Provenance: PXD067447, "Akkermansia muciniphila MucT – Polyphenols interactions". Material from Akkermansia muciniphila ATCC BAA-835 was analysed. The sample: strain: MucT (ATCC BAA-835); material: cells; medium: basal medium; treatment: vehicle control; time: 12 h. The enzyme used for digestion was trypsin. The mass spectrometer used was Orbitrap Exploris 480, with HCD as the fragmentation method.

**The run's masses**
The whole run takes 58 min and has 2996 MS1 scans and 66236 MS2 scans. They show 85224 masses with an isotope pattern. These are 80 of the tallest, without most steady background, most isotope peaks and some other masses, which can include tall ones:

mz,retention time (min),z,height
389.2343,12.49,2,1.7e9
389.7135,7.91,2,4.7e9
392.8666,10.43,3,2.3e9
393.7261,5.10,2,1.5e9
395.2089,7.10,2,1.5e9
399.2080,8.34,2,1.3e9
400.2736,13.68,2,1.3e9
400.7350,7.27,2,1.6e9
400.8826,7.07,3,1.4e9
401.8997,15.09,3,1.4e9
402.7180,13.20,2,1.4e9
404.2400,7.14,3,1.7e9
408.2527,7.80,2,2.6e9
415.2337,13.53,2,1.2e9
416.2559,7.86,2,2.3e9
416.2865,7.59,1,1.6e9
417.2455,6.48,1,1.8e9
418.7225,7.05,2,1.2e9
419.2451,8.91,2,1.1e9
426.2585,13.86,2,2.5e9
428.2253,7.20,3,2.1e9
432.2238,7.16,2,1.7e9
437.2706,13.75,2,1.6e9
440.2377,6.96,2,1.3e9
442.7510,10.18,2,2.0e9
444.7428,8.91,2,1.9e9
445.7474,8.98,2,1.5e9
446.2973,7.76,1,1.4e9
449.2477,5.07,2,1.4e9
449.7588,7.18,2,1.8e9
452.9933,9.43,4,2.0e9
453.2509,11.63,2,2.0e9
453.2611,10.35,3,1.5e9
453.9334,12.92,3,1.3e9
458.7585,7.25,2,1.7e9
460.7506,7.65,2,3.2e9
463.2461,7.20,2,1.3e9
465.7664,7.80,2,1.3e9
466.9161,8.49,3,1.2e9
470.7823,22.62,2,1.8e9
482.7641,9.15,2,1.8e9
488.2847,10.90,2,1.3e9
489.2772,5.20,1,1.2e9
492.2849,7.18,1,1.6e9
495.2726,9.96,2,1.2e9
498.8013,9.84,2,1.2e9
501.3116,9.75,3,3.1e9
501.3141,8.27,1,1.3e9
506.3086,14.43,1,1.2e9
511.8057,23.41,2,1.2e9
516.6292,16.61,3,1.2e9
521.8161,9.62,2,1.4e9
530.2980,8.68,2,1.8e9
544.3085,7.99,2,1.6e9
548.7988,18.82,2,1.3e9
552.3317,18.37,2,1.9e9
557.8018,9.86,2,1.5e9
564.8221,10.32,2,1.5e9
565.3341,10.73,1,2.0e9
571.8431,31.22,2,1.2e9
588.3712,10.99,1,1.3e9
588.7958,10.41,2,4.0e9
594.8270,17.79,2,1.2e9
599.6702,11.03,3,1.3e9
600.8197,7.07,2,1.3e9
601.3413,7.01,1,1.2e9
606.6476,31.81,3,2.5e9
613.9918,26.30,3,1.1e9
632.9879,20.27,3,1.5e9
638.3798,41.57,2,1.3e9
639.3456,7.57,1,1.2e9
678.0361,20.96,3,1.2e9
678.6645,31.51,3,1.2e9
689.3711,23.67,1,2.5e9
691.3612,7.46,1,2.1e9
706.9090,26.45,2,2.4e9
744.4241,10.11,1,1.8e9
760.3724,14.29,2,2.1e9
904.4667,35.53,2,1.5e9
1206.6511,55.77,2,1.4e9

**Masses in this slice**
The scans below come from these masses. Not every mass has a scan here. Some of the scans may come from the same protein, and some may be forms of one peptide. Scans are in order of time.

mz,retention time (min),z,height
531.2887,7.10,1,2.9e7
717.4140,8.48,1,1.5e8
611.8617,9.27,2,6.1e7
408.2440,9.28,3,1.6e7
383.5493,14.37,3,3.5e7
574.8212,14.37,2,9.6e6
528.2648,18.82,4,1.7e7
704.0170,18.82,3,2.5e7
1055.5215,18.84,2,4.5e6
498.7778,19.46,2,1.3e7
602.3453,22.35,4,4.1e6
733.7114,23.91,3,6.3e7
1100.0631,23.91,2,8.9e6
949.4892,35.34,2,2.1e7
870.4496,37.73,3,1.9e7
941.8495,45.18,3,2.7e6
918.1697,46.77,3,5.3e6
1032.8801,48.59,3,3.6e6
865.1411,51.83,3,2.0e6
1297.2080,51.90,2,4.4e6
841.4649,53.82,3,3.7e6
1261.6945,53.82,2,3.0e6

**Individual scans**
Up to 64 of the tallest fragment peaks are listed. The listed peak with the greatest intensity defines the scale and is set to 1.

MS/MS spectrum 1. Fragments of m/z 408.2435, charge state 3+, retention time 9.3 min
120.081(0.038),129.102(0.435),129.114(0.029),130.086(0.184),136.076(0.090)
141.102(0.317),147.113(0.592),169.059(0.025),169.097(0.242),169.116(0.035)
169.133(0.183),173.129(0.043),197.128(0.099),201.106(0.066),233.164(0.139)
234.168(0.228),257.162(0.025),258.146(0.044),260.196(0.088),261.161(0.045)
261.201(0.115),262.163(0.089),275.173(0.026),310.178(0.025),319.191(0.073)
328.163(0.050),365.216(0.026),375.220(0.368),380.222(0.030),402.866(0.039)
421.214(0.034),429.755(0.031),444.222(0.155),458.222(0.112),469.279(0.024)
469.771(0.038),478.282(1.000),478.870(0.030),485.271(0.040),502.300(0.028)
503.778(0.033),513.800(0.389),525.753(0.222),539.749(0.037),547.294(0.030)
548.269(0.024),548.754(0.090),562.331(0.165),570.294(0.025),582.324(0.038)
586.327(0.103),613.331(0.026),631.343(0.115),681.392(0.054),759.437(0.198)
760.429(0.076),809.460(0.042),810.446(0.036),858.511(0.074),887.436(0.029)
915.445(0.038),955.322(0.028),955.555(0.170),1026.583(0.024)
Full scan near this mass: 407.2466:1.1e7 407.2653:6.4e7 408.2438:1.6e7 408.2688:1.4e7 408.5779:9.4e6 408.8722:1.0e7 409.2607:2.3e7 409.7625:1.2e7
Plausible peptides:
- VPAPVKEQVQK - 99%
Protein: Putative beta-lactamase-inhibitor-like PepSY-like domain-containing protein (Amuc_0895, B2UQJ3)
Assignments: y1 147.113, y2 275.173, y4 502.300, y5 631.343, y6 759.437, y6++ 380.222, y7 858.511, y7++ 429.755, y8 955.555, y8++ 478.282, y8+++ 319.191, y9 1026.583, y9++ 513.800, y10++ 562.331, y10+++ 375.220, b2 197.128, b4 365.216, y1-H2O 129.102, y1-NH3 130.086, y2-H2O 257.162, y2-NH3 258.146, y4-NH3 485.271, y5-H2O 613.331, y8-H2O++ 469.279, y8-NH3++ 469.771, a2 169.133, int. PA-CO 141.102, int. PA 169.097, int. PVKEQ 582.324, int. PVKEQV 681.392

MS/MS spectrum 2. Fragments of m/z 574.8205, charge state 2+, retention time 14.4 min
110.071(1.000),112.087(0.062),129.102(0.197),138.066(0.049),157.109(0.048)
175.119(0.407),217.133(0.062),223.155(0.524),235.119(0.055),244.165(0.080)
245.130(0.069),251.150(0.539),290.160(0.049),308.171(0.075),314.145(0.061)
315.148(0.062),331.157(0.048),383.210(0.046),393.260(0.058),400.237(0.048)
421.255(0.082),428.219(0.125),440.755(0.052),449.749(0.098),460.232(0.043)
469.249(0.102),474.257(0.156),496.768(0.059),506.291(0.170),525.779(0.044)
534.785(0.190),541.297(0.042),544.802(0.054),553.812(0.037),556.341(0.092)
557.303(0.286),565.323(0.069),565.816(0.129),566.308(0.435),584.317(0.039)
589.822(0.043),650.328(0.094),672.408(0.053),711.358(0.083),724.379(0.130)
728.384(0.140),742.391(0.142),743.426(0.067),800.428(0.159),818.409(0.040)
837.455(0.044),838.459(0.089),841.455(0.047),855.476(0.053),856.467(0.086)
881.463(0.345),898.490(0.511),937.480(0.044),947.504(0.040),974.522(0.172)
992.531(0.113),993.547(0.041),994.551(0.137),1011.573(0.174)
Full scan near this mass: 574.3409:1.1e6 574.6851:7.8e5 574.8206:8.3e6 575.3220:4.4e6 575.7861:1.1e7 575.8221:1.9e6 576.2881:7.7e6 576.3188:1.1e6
Plausible peptides:
- HLGIYAYRR - 99%
Protein: 3-deoxy-manno-octulosonate cytidylyltransferase (kdsB, B2ULW9)
Assignments: y1 175.119, y4 565.323, y5 728.384, y7 898.490, y7++ 449.749, y8 1011.573, y8++ 506.291, b2 251.150, b3 308.171, b4 421.255, b5 584.317, b8 974.522, y1-H2O 157.109, y5-NH3 711.358, y7-NH3 881.463, y8-NH3 994.551, b3-H2O 290.160, a2 223.155, a4 393.260, p-H2O++ 565.816, p-NH3++ 566.308, Imm-H 110.071, Imm-R-NH3 112.087

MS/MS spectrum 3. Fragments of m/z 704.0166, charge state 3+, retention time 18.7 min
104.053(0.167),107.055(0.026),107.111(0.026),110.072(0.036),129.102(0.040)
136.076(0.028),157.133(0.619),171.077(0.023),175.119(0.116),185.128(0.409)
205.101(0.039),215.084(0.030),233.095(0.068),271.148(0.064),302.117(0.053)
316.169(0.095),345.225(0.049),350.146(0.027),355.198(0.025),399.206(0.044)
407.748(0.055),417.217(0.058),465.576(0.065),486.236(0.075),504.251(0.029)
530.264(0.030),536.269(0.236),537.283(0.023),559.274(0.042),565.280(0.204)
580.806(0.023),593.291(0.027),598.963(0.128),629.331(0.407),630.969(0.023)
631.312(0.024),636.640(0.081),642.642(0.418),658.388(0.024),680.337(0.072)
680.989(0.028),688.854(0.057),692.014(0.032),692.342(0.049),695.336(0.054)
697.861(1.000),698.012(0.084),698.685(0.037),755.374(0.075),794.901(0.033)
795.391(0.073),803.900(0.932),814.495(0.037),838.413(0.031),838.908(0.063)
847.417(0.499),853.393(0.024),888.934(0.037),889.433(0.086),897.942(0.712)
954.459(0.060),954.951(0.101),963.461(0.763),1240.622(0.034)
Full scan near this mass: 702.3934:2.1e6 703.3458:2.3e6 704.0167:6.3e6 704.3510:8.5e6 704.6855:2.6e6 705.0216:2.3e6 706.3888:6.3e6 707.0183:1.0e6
Plausible peptides:
- AIMTSPDHPSGSDRLAEAVR - 99%
Protein: 3-deoxy-manno-octulosonate cytidylyltransferase (kdsB, B2ULW9)
Assignments: y1 175.119, y3 345.225, y6 658.388, y7 814.495, y7++ 407.748, y10++ 537.283, y11++ 580.806, y12++ 629.331, y13++ 697.861, y14++ 755.374, y15++ 803.900, y16++ 847.417, y17++ 897.942, y17+++ 598.963, y18++ 963.461, y18+++ 642.642, y19+++ 680.337, b2 185.128, b3 316.169, b4 417.217, b5 504.251, b8 853.393, y12-NH3 1240.622, y13-H2O++ 688.854, y15-H2O++ 794.901, y15-NH3++ 795.391, y16-H2O++ 838.413, y16-NH3++ 838.908, y17-H2O++ 888.934, y17-NH3++ 889.433, y18-H2O++ 954.459, y18-NH3++ 954.951, b4-H2O 399.206, b5-H2O 486.236, a2 157.133, p-H2O+++ 698.012, int. MT-CO 205.101, int. MT-H2O 215.084, int. MT 233.095, int. PDH 350.146, Imm-M 104.053, Imm-H 110.072

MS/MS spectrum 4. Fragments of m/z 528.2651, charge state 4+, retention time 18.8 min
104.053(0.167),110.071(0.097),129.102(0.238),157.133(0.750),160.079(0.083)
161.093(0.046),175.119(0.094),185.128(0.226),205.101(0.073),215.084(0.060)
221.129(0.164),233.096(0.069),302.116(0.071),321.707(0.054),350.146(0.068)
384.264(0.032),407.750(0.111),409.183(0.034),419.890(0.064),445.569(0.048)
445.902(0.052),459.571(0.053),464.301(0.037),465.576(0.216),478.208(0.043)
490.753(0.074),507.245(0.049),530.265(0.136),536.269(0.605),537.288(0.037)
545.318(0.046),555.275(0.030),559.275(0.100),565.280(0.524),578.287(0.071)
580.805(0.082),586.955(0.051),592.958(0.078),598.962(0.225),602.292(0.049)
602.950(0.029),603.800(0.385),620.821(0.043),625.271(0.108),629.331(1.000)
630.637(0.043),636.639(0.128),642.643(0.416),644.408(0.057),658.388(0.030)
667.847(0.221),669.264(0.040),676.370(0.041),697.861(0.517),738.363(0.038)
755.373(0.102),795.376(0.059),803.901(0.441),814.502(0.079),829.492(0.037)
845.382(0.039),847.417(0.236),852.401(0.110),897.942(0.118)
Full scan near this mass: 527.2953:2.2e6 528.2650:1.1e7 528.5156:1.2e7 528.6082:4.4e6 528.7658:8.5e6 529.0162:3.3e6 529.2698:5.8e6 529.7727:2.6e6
Same neutral mass as scan 3, in a different charge state and at about the same time. Recurring here: that scan's y12++, y13++, y14++, y15++, y16++, y17++, y17+++ and y18+++.
Plausible peptides:
- AIMTSPDHPSGSDRLAEAVR - 99%
Protein: 3-deoxy-manno-octulosonate cytidylyltransferase (kdsB, B2ULW9)
Assignments: y1 175.119, y6 658.388, y7++ 407.750, y10++ 537.288, y11++ 580.805, y12++ 629.331, y12+++ 419.890, y13++ 697.861, y13+++ 465.576, y14++ 755.373, y15++ 803.901, y15+++ 536.269, y16++ 847.417, y16+++ 565.280, y17++ 897.942, y17+++ 598.962, y18+++ 642.643, b2 185.128, y12-NH3++ 620.821, a2 157.133, int. MT-CO 205.101, int. MT-H2O 215.084, int. MT 233.096, int. PDH 350.146, Imm-M 104.053, Imm-H 110.071

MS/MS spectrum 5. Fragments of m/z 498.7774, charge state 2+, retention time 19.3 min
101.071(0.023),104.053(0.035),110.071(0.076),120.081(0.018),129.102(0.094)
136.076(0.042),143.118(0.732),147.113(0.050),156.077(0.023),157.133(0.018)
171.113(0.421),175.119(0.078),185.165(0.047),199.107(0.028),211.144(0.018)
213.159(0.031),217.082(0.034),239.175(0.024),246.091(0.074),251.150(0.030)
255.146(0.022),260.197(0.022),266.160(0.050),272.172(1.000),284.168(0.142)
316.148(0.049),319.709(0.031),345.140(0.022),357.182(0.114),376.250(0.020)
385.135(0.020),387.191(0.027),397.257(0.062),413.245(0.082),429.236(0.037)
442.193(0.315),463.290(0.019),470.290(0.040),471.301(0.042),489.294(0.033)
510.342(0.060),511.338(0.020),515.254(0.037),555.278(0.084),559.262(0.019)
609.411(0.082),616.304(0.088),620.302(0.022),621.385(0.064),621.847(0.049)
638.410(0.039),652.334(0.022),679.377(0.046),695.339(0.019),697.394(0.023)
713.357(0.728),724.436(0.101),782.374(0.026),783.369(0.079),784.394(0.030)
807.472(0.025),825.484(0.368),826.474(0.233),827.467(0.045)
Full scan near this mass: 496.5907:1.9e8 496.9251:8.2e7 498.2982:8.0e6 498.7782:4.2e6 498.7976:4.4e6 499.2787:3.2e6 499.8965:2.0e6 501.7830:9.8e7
Plausible peptides:
- GILPTQDPR - 99%
Protein: PDZ/DHR/GLGF domain protein (Amuc_0461, B2UNI7)
Assignments: y1 175.119, y2 272.172, y4 515.254, y5 616.304, y6 713.357, y6++ 357.182, b2 171.113, y2-NH3 255.146, a2 143.118, int. PT 199.107, int. LP 211.144, int. TQD 345.140, int. PTQD 442.193, Imm-Q 101.071
Likely interfering peptide: AVTDVLIHK/2 at m/z 498.30, with y1 147.113, y3 397.257, y4 510.342, y5 609.411, y6 724.436, y7 825.484

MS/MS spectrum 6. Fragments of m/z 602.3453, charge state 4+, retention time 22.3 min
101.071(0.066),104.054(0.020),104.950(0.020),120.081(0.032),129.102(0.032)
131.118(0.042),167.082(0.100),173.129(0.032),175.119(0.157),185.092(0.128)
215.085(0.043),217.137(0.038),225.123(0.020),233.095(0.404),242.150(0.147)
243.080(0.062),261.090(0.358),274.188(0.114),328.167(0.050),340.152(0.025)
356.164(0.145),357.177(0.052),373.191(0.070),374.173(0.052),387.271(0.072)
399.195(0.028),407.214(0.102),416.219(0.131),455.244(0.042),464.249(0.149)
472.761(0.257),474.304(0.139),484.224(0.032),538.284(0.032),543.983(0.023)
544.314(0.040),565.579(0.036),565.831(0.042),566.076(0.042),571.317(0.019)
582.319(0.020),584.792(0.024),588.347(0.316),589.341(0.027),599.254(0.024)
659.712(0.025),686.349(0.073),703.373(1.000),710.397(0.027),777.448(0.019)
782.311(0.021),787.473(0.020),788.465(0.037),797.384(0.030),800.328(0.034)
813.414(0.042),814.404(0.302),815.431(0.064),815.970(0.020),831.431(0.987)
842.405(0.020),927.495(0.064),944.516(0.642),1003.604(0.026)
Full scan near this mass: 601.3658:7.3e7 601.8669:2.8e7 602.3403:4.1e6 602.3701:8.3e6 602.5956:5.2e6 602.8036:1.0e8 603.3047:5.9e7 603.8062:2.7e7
Plausible peptides:
- FPGKPLHPIAGKPLVQHVWER - 90%
Protein: 3-deoxy-manno-octulosonate cytidylyltransferase (kdsB, B2ULW9)
Assignments: y1 175.119, y9++ 582.319, y12++ 710.397, y14+++ 543.983, y17+++ 659.712, y20++++ 565.579, b7 777.448, a2 217.137, Imm-Q 101.071, Imm-F 120.081, y14+++ isotope 544.314, y20++++ isotope 565.831, y20++++ 2nd isotope 566.076
Likely interfering peptide: EMLQDNSLVR/2 at m/z 602.80, with b2 261.090, y2 274.188, b3 374.173, y3 387.271, y4 474.304, y5 588.347, y6 703.373, y7 831.431, y8 944.516

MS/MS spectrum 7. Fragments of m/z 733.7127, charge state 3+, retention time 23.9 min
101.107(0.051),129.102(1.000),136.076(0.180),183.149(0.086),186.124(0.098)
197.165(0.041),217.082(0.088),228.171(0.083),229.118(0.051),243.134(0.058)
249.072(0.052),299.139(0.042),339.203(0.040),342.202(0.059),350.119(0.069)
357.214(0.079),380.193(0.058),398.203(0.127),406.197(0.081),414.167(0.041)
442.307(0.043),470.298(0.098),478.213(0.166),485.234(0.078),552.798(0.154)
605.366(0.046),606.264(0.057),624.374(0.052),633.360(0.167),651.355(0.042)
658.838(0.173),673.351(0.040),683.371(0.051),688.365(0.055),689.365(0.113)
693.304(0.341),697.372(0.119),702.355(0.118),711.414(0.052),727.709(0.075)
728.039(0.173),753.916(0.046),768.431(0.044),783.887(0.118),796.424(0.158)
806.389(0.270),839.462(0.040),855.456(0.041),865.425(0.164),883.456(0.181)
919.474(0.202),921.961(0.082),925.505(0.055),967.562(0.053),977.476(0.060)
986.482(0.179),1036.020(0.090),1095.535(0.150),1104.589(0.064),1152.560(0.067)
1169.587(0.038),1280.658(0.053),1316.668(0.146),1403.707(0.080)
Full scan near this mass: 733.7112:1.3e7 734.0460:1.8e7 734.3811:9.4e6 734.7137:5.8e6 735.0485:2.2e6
Plausible peptides:
- KVELYYSPDGKLLSQKTDD - 99%
Protein: Putative beta-lactamase-inhibitor-like PepSY-like domain-containing protein (Amuc_0895, B2UQJ3)
Assignments: y2 249.072, y3 350.119, y4 478.213, y6 693.304, y7 806.389, y8 919.474, y10 1104.589, y10++ 552.798, y12 1316.668, y12++ 658.838, y13 1403.707, y13++ 702.355, y14++ 783.887, y15++ 865.425, y16++ 921.961, y17++ 986.482, y18++ 1036.020, b2 228.171, b3 357.214, b4 470.298, b5 633.360, b6 796.424, b7 883.456, b9 1095.535, b10 1152.560, b11 1280.658, b12++ 697.372, b13++ 753.916, b16++ 925.505, y17-H2O++ 977.476, b3-H2O 339.203, b12-H2O++ 688.365, a1 101.107, a5 605.366, a6 768.431, a7 855.456, p-H2O+++ 727.709, p-NH3+++ 728.039, int. GK 186.124, int. TD 217.082, int. VE 229.118, int. EL 243.134, int. VEL 342.202, int. PDGK 398.203, int. ELY 406.197, int. YYS 414.167, int. PDGKLL 624.374, Imm-Y 136.076

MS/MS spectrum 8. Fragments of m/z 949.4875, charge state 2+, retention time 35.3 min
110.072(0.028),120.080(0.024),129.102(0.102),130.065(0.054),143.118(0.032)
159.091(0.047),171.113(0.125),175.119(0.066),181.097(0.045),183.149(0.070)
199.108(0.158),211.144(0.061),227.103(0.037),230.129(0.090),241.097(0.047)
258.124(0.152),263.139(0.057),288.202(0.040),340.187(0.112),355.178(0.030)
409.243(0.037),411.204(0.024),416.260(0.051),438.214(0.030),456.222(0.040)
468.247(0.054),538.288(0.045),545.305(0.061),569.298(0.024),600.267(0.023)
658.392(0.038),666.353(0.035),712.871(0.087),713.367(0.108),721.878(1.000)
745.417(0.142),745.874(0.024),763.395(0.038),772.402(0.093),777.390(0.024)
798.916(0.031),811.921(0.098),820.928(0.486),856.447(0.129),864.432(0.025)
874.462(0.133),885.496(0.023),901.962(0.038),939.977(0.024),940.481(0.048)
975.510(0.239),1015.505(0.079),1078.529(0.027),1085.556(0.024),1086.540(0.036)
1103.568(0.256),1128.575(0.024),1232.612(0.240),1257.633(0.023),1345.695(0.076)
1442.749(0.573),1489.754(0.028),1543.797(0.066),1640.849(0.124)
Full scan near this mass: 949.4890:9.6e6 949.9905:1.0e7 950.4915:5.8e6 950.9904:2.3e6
Plausible peptides:
- WAPTPLEQTESLEQLR - 99%
Protein: 3-deoxy-manno-octulosonate cytidylyltransferase (kdsB, B2ULW9)
Assignments: y1 175.119, y2 288.202, y3 416.260, y4 545.305, y5 658.392, y6 745.417, y7 874.462, y8 975.510, y9 1103.568, y10 1232.612, y11 1345.695, y12 1442.749, y12++ 721.878, y13 1543.797, y13++ 772.402, y14 1640.849, y14++ 820.928, y15++ 856.447, b2 258.124, b3 355.178, b4 456.222, y9-H2O 1085.556, y9-NH3 1086.540, y12-H2O++ 712.871, y12-NH3++ 713.367, y13-H2O++ 763.395, y14-H2O++ 811.921, b4-H2O 438.214, b7-H2O 777.390, a2 230.129, p-H2O++ 940.481, int. PT-CO 171.113, int. PT-H2O 181.097, int. PL-CO 183.149, int. PT 199.108, int. PL 211.144, int. PLE 340.187, int. PTPL 409.243, int. PLEQ 468.247, int. PTPLE 538.288, Imm-W 159.091

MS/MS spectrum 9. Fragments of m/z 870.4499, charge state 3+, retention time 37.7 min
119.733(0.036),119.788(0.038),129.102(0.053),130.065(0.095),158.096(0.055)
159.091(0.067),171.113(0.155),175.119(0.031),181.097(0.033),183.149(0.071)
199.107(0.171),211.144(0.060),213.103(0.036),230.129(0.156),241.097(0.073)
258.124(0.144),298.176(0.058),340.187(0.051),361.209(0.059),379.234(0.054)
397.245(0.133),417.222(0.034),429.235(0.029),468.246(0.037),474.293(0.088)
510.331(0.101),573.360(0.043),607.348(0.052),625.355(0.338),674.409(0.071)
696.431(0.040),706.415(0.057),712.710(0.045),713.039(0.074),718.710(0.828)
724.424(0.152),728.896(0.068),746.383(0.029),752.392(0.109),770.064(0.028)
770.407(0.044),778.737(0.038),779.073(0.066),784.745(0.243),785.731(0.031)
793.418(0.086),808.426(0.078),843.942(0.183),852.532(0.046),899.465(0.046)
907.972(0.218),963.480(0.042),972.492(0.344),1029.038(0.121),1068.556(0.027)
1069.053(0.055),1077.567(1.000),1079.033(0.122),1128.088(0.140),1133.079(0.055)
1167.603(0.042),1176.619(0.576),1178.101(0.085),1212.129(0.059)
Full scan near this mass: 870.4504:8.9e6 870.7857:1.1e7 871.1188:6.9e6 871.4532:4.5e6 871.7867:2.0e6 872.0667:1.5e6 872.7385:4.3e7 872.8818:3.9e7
Against scan 8, the neutral mass is about 711.37 Da heavier. The peaks in common include scan 8's b2 and y1. Shifted by that mass, divided by the ion's charge: scan 8's y12++ to 1077.567 (y19++ here), y13++ to 1128.088 (y20++ here), y14++ to 1176.619 (y21++ here), y15++ to 1212.129 (y22++ here).
Plausible peptides:
- WAPTPLEQTESLEQLRALENGAR - 99%
Protein: 3-deoxy-manno-octulosonate cytidylyltransferase (kdsB, B2ULW9)
Assignments: y1 175.119, y4 417.222, y13++ 728.896, y14++ 793.418, y15++ 843.942, y16++ 907.972, y17++ 972.492, y18++ 1029.038, y19++ 1077.567, y20++ 1128.088, y20+++ 752.392, y21++ 1176.619, y21+++ 784.745, y22++ 1212.129, y22+++ 808.426, b2 258.124, y16-NH3++ 899.465, y17-H2O++ 963.480, y19-H2O++ 1068.556, y19-NH3++ 1069.053, y21-H2O++ 1167.603, a2 230.129, int. PT-CO 171.113, int. PT-H2O 181.097, int. PL-CO 183.149, int. PT 199.107, int. PL 211.144, int. PLE 340.187, int. PLEQ 468.246, Imm-W 159.091

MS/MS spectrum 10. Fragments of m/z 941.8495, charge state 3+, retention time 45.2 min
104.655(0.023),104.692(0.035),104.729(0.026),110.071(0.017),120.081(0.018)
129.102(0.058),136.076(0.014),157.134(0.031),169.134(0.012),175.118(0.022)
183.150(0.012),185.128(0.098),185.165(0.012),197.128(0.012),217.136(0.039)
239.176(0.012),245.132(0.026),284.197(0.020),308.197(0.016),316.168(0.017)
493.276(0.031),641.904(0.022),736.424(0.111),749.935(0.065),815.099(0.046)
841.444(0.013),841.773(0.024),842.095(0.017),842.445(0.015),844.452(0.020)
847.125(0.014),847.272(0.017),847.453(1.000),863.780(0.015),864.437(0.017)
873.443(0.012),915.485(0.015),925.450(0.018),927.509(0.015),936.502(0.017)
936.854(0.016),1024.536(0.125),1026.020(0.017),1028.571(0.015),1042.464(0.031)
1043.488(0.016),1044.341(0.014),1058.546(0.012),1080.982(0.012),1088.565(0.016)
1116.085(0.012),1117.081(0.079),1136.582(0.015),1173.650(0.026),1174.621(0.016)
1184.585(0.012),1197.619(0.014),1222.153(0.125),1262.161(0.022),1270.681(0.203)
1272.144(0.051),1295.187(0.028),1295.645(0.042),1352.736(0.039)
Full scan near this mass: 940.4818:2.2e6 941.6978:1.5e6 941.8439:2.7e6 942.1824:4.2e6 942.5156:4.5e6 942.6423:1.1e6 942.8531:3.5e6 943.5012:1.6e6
Plausible peptides:
- LAVPPIGQPC(pam)YDSENRLVGIVLGVSR - 35%
- other - 65%
Protein: PDZ/DHR/GLGF domain protein (Amuc_0461, B2UNI7), if the peptide is right
Assignments: y1 175.118, y12++ 641.904, y14++ 749.935, y18++ 1024.536, y19++ 1088.565, y20++ 1117.081, y22++ 1222.153, y23++ 1270.681, y23+++ 847.453, b2 185.128, b3 284.197, y23-NH3++ 1262.161, a2 157.134, int. PPI 308.197, int. PPIGQ 493.276, Imm-Y 136.076

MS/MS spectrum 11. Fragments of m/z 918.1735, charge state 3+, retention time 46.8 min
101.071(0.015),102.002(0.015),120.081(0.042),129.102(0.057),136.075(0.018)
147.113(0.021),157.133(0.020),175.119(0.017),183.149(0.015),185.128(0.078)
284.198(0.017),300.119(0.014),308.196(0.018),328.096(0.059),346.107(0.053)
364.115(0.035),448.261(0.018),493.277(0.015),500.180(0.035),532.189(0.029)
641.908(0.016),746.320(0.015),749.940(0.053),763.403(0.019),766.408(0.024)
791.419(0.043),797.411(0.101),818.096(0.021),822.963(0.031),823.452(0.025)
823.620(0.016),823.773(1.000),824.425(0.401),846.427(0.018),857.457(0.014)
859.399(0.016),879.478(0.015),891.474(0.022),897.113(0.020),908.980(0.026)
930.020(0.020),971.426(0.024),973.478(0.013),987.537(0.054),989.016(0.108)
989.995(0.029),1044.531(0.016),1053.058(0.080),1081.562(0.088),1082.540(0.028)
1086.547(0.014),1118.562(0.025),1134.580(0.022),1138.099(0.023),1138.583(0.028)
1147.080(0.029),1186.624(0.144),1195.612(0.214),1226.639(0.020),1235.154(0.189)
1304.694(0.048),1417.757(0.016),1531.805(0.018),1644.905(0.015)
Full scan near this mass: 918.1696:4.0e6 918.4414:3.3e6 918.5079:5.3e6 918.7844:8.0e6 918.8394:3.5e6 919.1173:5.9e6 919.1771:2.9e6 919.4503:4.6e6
Plausible peptides:
- LAVPPIGQPCYDSENRLVGIVLGVSR - 90%
Protein: PDZ/DHR/GLGF domain protein (Amuc_0461, B2UNI7)
Assignments: y1 175.119, y12++ 641.908, y14++ 749.940, y18++ 989.016, y19++ 1053.058, y20++ 1081.562, y21++ 1138.099, y22++ 1186.624, y23++ 1235.154, y23+++ 823.773, b2 185.128, b3 284.198, y19-NH3++ 1044.531, y23-NH3++ 1226.639, a2 157.133, int. PPI 308.196, int. PPIGQ 493.277, Imm-Q 101.071, Imm-Y 136.075
Likely interfering peptide: ESM(ox)PGMMDTILNLGLNEKSVEAMVK/3 at m/z 918.44, with y1 147.113, b3 364.115, y4 448.261, y7 763.403, y10 1134.580, y12 1304.694, y15 1644.905

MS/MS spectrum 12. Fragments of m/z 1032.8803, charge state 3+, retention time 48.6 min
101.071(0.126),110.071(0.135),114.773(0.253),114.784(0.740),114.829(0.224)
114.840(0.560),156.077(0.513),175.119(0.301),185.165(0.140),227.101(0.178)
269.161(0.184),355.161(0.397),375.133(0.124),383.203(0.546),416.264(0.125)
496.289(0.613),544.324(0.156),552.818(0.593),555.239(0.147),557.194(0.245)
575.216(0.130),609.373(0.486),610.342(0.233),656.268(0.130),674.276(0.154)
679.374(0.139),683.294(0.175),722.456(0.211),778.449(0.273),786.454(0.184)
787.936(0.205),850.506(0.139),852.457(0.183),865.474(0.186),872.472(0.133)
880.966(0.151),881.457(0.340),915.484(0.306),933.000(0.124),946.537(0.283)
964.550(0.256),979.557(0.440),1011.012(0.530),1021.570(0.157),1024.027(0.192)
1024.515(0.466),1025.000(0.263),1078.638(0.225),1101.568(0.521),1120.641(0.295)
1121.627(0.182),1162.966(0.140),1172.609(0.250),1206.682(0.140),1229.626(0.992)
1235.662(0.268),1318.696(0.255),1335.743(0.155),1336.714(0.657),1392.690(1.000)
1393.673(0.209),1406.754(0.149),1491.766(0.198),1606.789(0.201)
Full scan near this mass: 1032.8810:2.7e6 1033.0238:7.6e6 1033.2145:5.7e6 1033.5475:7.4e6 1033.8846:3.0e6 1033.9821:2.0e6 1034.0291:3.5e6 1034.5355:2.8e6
Plausible peptides:
- VILTDHVSVGVDTPEQAEQVEQILLNIH - 99%
Protein: 3-deoxy-manno-octulosonate cytidylyltransferase (kdsB, B2ULW9)
Assignments: y1 156.077, y2 269.161, y3 383.203, y4 496.289, y5 609.373, y6 722.456, y7 850.506, y8 979.557, y9 1078.638, y10 1206.682, y11 1335.743, y12 1406.754, y15++ 880.966, b6 679.374, b7 778.449, b8 865.474, b9 964.550, b10 1021.570, b11 1120.641, b12 1235.662, b13 1336.714, b17++ 881.457, b9-H2O 946.537, b13-H2O 1318.696, a2 185.165, int. PEQ 355.161, int. PEQAE 555.239, Imm-Q 101.071, Imm-H 110.071

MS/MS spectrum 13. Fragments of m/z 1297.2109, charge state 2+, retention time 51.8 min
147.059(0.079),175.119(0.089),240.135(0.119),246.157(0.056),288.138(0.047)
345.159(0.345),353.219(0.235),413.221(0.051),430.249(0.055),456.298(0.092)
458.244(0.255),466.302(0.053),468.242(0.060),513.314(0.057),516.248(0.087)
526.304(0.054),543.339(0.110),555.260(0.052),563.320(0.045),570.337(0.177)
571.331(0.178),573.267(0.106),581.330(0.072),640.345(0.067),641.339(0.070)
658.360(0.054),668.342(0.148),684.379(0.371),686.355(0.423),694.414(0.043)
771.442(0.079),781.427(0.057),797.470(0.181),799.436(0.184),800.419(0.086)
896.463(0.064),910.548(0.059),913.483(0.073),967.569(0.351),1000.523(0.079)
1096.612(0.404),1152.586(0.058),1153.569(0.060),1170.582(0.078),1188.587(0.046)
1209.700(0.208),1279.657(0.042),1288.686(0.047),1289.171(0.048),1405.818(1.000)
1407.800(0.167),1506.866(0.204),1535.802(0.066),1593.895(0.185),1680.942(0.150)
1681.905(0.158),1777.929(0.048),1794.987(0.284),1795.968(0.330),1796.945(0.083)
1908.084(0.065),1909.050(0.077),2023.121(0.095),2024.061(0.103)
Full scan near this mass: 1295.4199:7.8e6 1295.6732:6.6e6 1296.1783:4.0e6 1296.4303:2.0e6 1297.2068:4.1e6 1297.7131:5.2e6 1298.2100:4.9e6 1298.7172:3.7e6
Plausible peptides:
- LGC(pam)LLDINSSTPVIEGLINGGPLAR - 70%
- other - 30%
Protein: PDZ/DHR/GLGF domain protein (Amuc_0461, B2UNI7), if the peptide is right
Assignments: y1 175.119, y2 246.157, y4 456.298, y5 513.314, y6 570.337, y7 684.379, y8 797.470, y9 910.548, y10 967.569, y11 1096.612, y12 1209.700, y14 1405.818, y15 1506.866, y16 1593.895, y17 1680.942, y18 1794.987, b3 345.159, b4 458.244, b5 571.331, b6 686.355, b7 799.436, b8 913.483, b9 1000.523, b11 1188.587, b17 1796.945, b19 2024.061, y14-H2O++ 694.414, y18-NH3 1777.929, b6-H2O 668.342, b7-H2O 781.427, b8-NH3 896.463, b11-H2O 1170.582, a4 430.249, a6 658.360, a7 771.442, p-NH3++ 1288.686, int. C(pam)L 288.138, int. C(pam)LLD 516.248

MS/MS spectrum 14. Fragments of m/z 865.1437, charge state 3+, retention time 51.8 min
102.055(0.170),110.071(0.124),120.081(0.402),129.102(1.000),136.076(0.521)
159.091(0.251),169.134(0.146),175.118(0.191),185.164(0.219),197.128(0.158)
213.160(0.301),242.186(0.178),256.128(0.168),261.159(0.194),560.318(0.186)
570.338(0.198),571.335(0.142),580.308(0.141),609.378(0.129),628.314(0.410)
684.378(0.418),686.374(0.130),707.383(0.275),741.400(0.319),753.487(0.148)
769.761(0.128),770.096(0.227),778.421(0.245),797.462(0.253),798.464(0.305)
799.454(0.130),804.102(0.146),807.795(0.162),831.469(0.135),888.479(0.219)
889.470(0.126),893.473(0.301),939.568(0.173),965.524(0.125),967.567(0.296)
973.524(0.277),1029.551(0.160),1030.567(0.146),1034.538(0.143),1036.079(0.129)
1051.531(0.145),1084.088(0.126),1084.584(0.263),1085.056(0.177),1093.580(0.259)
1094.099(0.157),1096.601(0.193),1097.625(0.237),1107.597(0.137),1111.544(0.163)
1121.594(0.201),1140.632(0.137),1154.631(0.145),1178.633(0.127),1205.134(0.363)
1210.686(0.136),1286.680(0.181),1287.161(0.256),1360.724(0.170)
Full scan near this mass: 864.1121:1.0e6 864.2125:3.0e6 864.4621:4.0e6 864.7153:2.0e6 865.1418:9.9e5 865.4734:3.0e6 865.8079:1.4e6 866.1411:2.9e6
Plausible peptides:
- LGC(pam)LLDINSSTPVIEGLINGGPLAR - 35%
- other - 65%
Protein: PDZ/DHR/GLGF domain protein (Amuc_0461, B2UNI7), if the peptide is right
Assignments: y1 175.118, y6 570.338, y7 684.378, y8 797.462, y10 967.567, y11 1096.601, b5 571.335, b7 799.454, y18-NH3++ 889.470, Imm-E 102.055

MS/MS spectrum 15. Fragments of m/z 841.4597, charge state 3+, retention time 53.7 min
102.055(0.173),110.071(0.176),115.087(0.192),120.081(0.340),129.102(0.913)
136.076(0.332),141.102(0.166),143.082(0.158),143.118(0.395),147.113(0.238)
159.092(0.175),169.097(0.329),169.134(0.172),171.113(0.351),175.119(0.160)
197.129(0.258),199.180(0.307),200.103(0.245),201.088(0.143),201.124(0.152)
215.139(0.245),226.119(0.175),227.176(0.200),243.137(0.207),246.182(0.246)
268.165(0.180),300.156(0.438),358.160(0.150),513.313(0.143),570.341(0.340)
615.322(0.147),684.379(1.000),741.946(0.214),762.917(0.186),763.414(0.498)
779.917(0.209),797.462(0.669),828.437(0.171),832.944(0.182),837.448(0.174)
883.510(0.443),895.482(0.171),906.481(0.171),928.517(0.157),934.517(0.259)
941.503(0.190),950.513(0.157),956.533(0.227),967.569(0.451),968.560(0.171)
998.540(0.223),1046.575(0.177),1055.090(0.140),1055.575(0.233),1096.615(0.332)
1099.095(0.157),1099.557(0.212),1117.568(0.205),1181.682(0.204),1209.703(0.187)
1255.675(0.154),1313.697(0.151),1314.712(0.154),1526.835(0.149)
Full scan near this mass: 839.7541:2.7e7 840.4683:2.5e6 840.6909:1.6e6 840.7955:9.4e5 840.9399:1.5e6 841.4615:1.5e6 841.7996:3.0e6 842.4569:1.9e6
Plausible peptides:
- LGCLLDINSSTPVIEGLINGGPLAR - 90%
Protein: PDZ/DHR/GLGF domain protein (Amuc_0461, B2UNI7)
Assignments: y1 175.119, y5 513.313, y6 570.341, y7 684.379, y8 797.462, y10 967.569, y11 1096.615, y12 1209.703, b2 171.113, b6 615.322, b11 1117.568, b13 1313.697, b11-H2O 1099.557, a2 143.118, int. GPL 268.165, int. IEG 300.156, Imm-E 102.055, b13 isotope 1314.712

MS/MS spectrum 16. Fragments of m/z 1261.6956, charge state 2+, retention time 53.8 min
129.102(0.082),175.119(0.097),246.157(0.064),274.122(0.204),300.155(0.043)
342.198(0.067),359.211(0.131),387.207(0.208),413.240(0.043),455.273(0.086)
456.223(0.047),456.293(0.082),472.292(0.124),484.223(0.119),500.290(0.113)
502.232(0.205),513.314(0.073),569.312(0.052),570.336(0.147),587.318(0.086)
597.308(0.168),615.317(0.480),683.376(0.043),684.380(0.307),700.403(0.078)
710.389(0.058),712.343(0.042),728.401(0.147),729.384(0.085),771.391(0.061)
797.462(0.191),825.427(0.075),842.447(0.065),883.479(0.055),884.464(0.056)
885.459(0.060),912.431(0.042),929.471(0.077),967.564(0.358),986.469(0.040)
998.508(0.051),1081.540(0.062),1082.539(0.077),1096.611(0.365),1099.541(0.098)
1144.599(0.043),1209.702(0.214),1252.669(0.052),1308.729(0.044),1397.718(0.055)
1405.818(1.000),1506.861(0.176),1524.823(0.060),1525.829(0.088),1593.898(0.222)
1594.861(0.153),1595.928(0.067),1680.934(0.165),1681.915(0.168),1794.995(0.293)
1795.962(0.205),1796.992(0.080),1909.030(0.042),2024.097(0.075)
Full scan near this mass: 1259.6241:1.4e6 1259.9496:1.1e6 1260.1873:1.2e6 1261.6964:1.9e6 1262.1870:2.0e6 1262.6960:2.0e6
The same neutral mass as scan 15, at another charge and at about the same time. Shared peaks include scan 15's y1, y5, y6, y7, y8, y10, y11 and y12.
Plausible peptides:
- LGCLLDINSSTPVIEGLINGGPLAR - 90%
Protein: PDZ/DHR/GLGF domain protein (Amuc_0461, B2UNI7)
Assignments: y1 175.119, y2 246.157, y4 456.293, y5 513.314, y6 570.336, y7 684.380, y8 797.462, y10 967.564, y11 1096.611, y12 1209.702, y14 1405.818, y15 1506.861, y16 1593.898, y17 1680.934, b3 274.122, b4 387.207, b5 500.290, b6 615.317, b7 728.401, b8 842.447, b9 929.471, b6-H2O 597.308, b7-H2O 710.389, b11-H2O 1099.541, a4 359.211, a5 472.292, a6 587.318, a7 700.403, int. IEG 300.155, int. IEGL 413.240

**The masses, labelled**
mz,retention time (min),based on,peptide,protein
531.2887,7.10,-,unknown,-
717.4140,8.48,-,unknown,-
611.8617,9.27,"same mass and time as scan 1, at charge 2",VPAPVKEQVQK,Putative beta-lactamase-inhibitor-like PepSY-like domain-containing protein (B2UQJ3)
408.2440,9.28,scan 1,VPAPVKEQVQK,Putative beta-lactamase-inhibitor-like PepSY-like domain-containing protein (B2UQJ3)
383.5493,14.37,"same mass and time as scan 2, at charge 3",HLGIYAYRR,kdsB
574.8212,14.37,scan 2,HLGIYAYRR,kdsB
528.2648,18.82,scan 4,AIMTSPDHPSGSDRLAEAVR,kdsB
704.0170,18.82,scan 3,AIMTSPDHPSGSDRLAEAVR,kdsB
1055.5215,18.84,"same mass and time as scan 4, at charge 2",AIMTSPDHPSGSDRLAEAVR,kdsB
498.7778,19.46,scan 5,GILPTQDPR,PDZ/DHR/GLGF domain protein (B2UNI7)
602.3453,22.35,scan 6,FPGKPLHPIAGKPLVQHVWER,kdsB
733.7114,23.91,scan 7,KVELYYSPDGKLLSQKTDD,Putative beta-lactamase-inhibitor-like PepSY-like domain-containing protein (B2UQJ3)
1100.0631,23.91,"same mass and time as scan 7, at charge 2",KVELYYSPDGKLLSQKTDD,Putative beta-lactamase-inhibitor-like PepSY-like domain-containing protein (B2UQJ3)
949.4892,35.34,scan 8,WAPTPLEQTESLEQLR,kdsB
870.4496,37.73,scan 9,WAPTPLEQTESLEQLRALENGAR,kdsB
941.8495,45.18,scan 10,LAVPPIGQPC(pam)YDSENRLVGIVLGVSR (only a guess),"PDZ/DHR/GLGF domain protein (B2UNI7), if the peptide is right"
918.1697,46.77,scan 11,LAVPPIGQPCYDSENRLVGIVLGVSR,PDZ/DHR/GLGF domain protein (B2UNI7)
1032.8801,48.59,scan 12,VILTDHVSVGVDTPEQAEQVEQILLNIH,kdsB
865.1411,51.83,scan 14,LGC(pam)LLDINSSTPVIEGLINGGPLAR (only a guess),"PDZ/DHR/GLGF domain protein (B2UNI7), if the peptide is right"
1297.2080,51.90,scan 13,LGC(pam)LLDINSSTPVIEGLINGGPLAR (uncertain),"PDZ/DHR/GLGF domain protein (B2UNI7), if the peptide is right"
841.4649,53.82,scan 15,LGCLLDINSSTPVIEGLINGGPLAR,PDZ/DHR/GLGF domain protein (B2UNI7)
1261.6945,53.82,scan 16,LGCLLDINSSTPVIEGLINGGPLAR,PDZ/DHR/GLGF domain protein (B2UNI7)

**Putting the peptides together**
- Scans 1 and 7: 2 peptides of Putative beta-lactamase-inhibitor-like PepSY-like domain-containing protein (Amuc_0895, B2UQJ3). These scans cover residues 28-38 and 134-152 of its 152 residues.
- Scans 2, 3, 4, 6, 8, 9 and 12: 6 peptides of 3-deoxy-manno-octulosonate cytidylyltransferase (kdsB, B2ULW9). These scans cover residues 22-42, 72-91, 180-188, 197-219 and 222-249 of its 249 residues.
- Scans 5, 11, 15 and 16: 3 peptides of PDZ/DHR/GLGF domain protein (Amuc_0461, B2UNI7). These scans cover residues 157-182, 208-232 and 283-291 of its 291 residues. Scans 10, 13 and 14 may belong here too.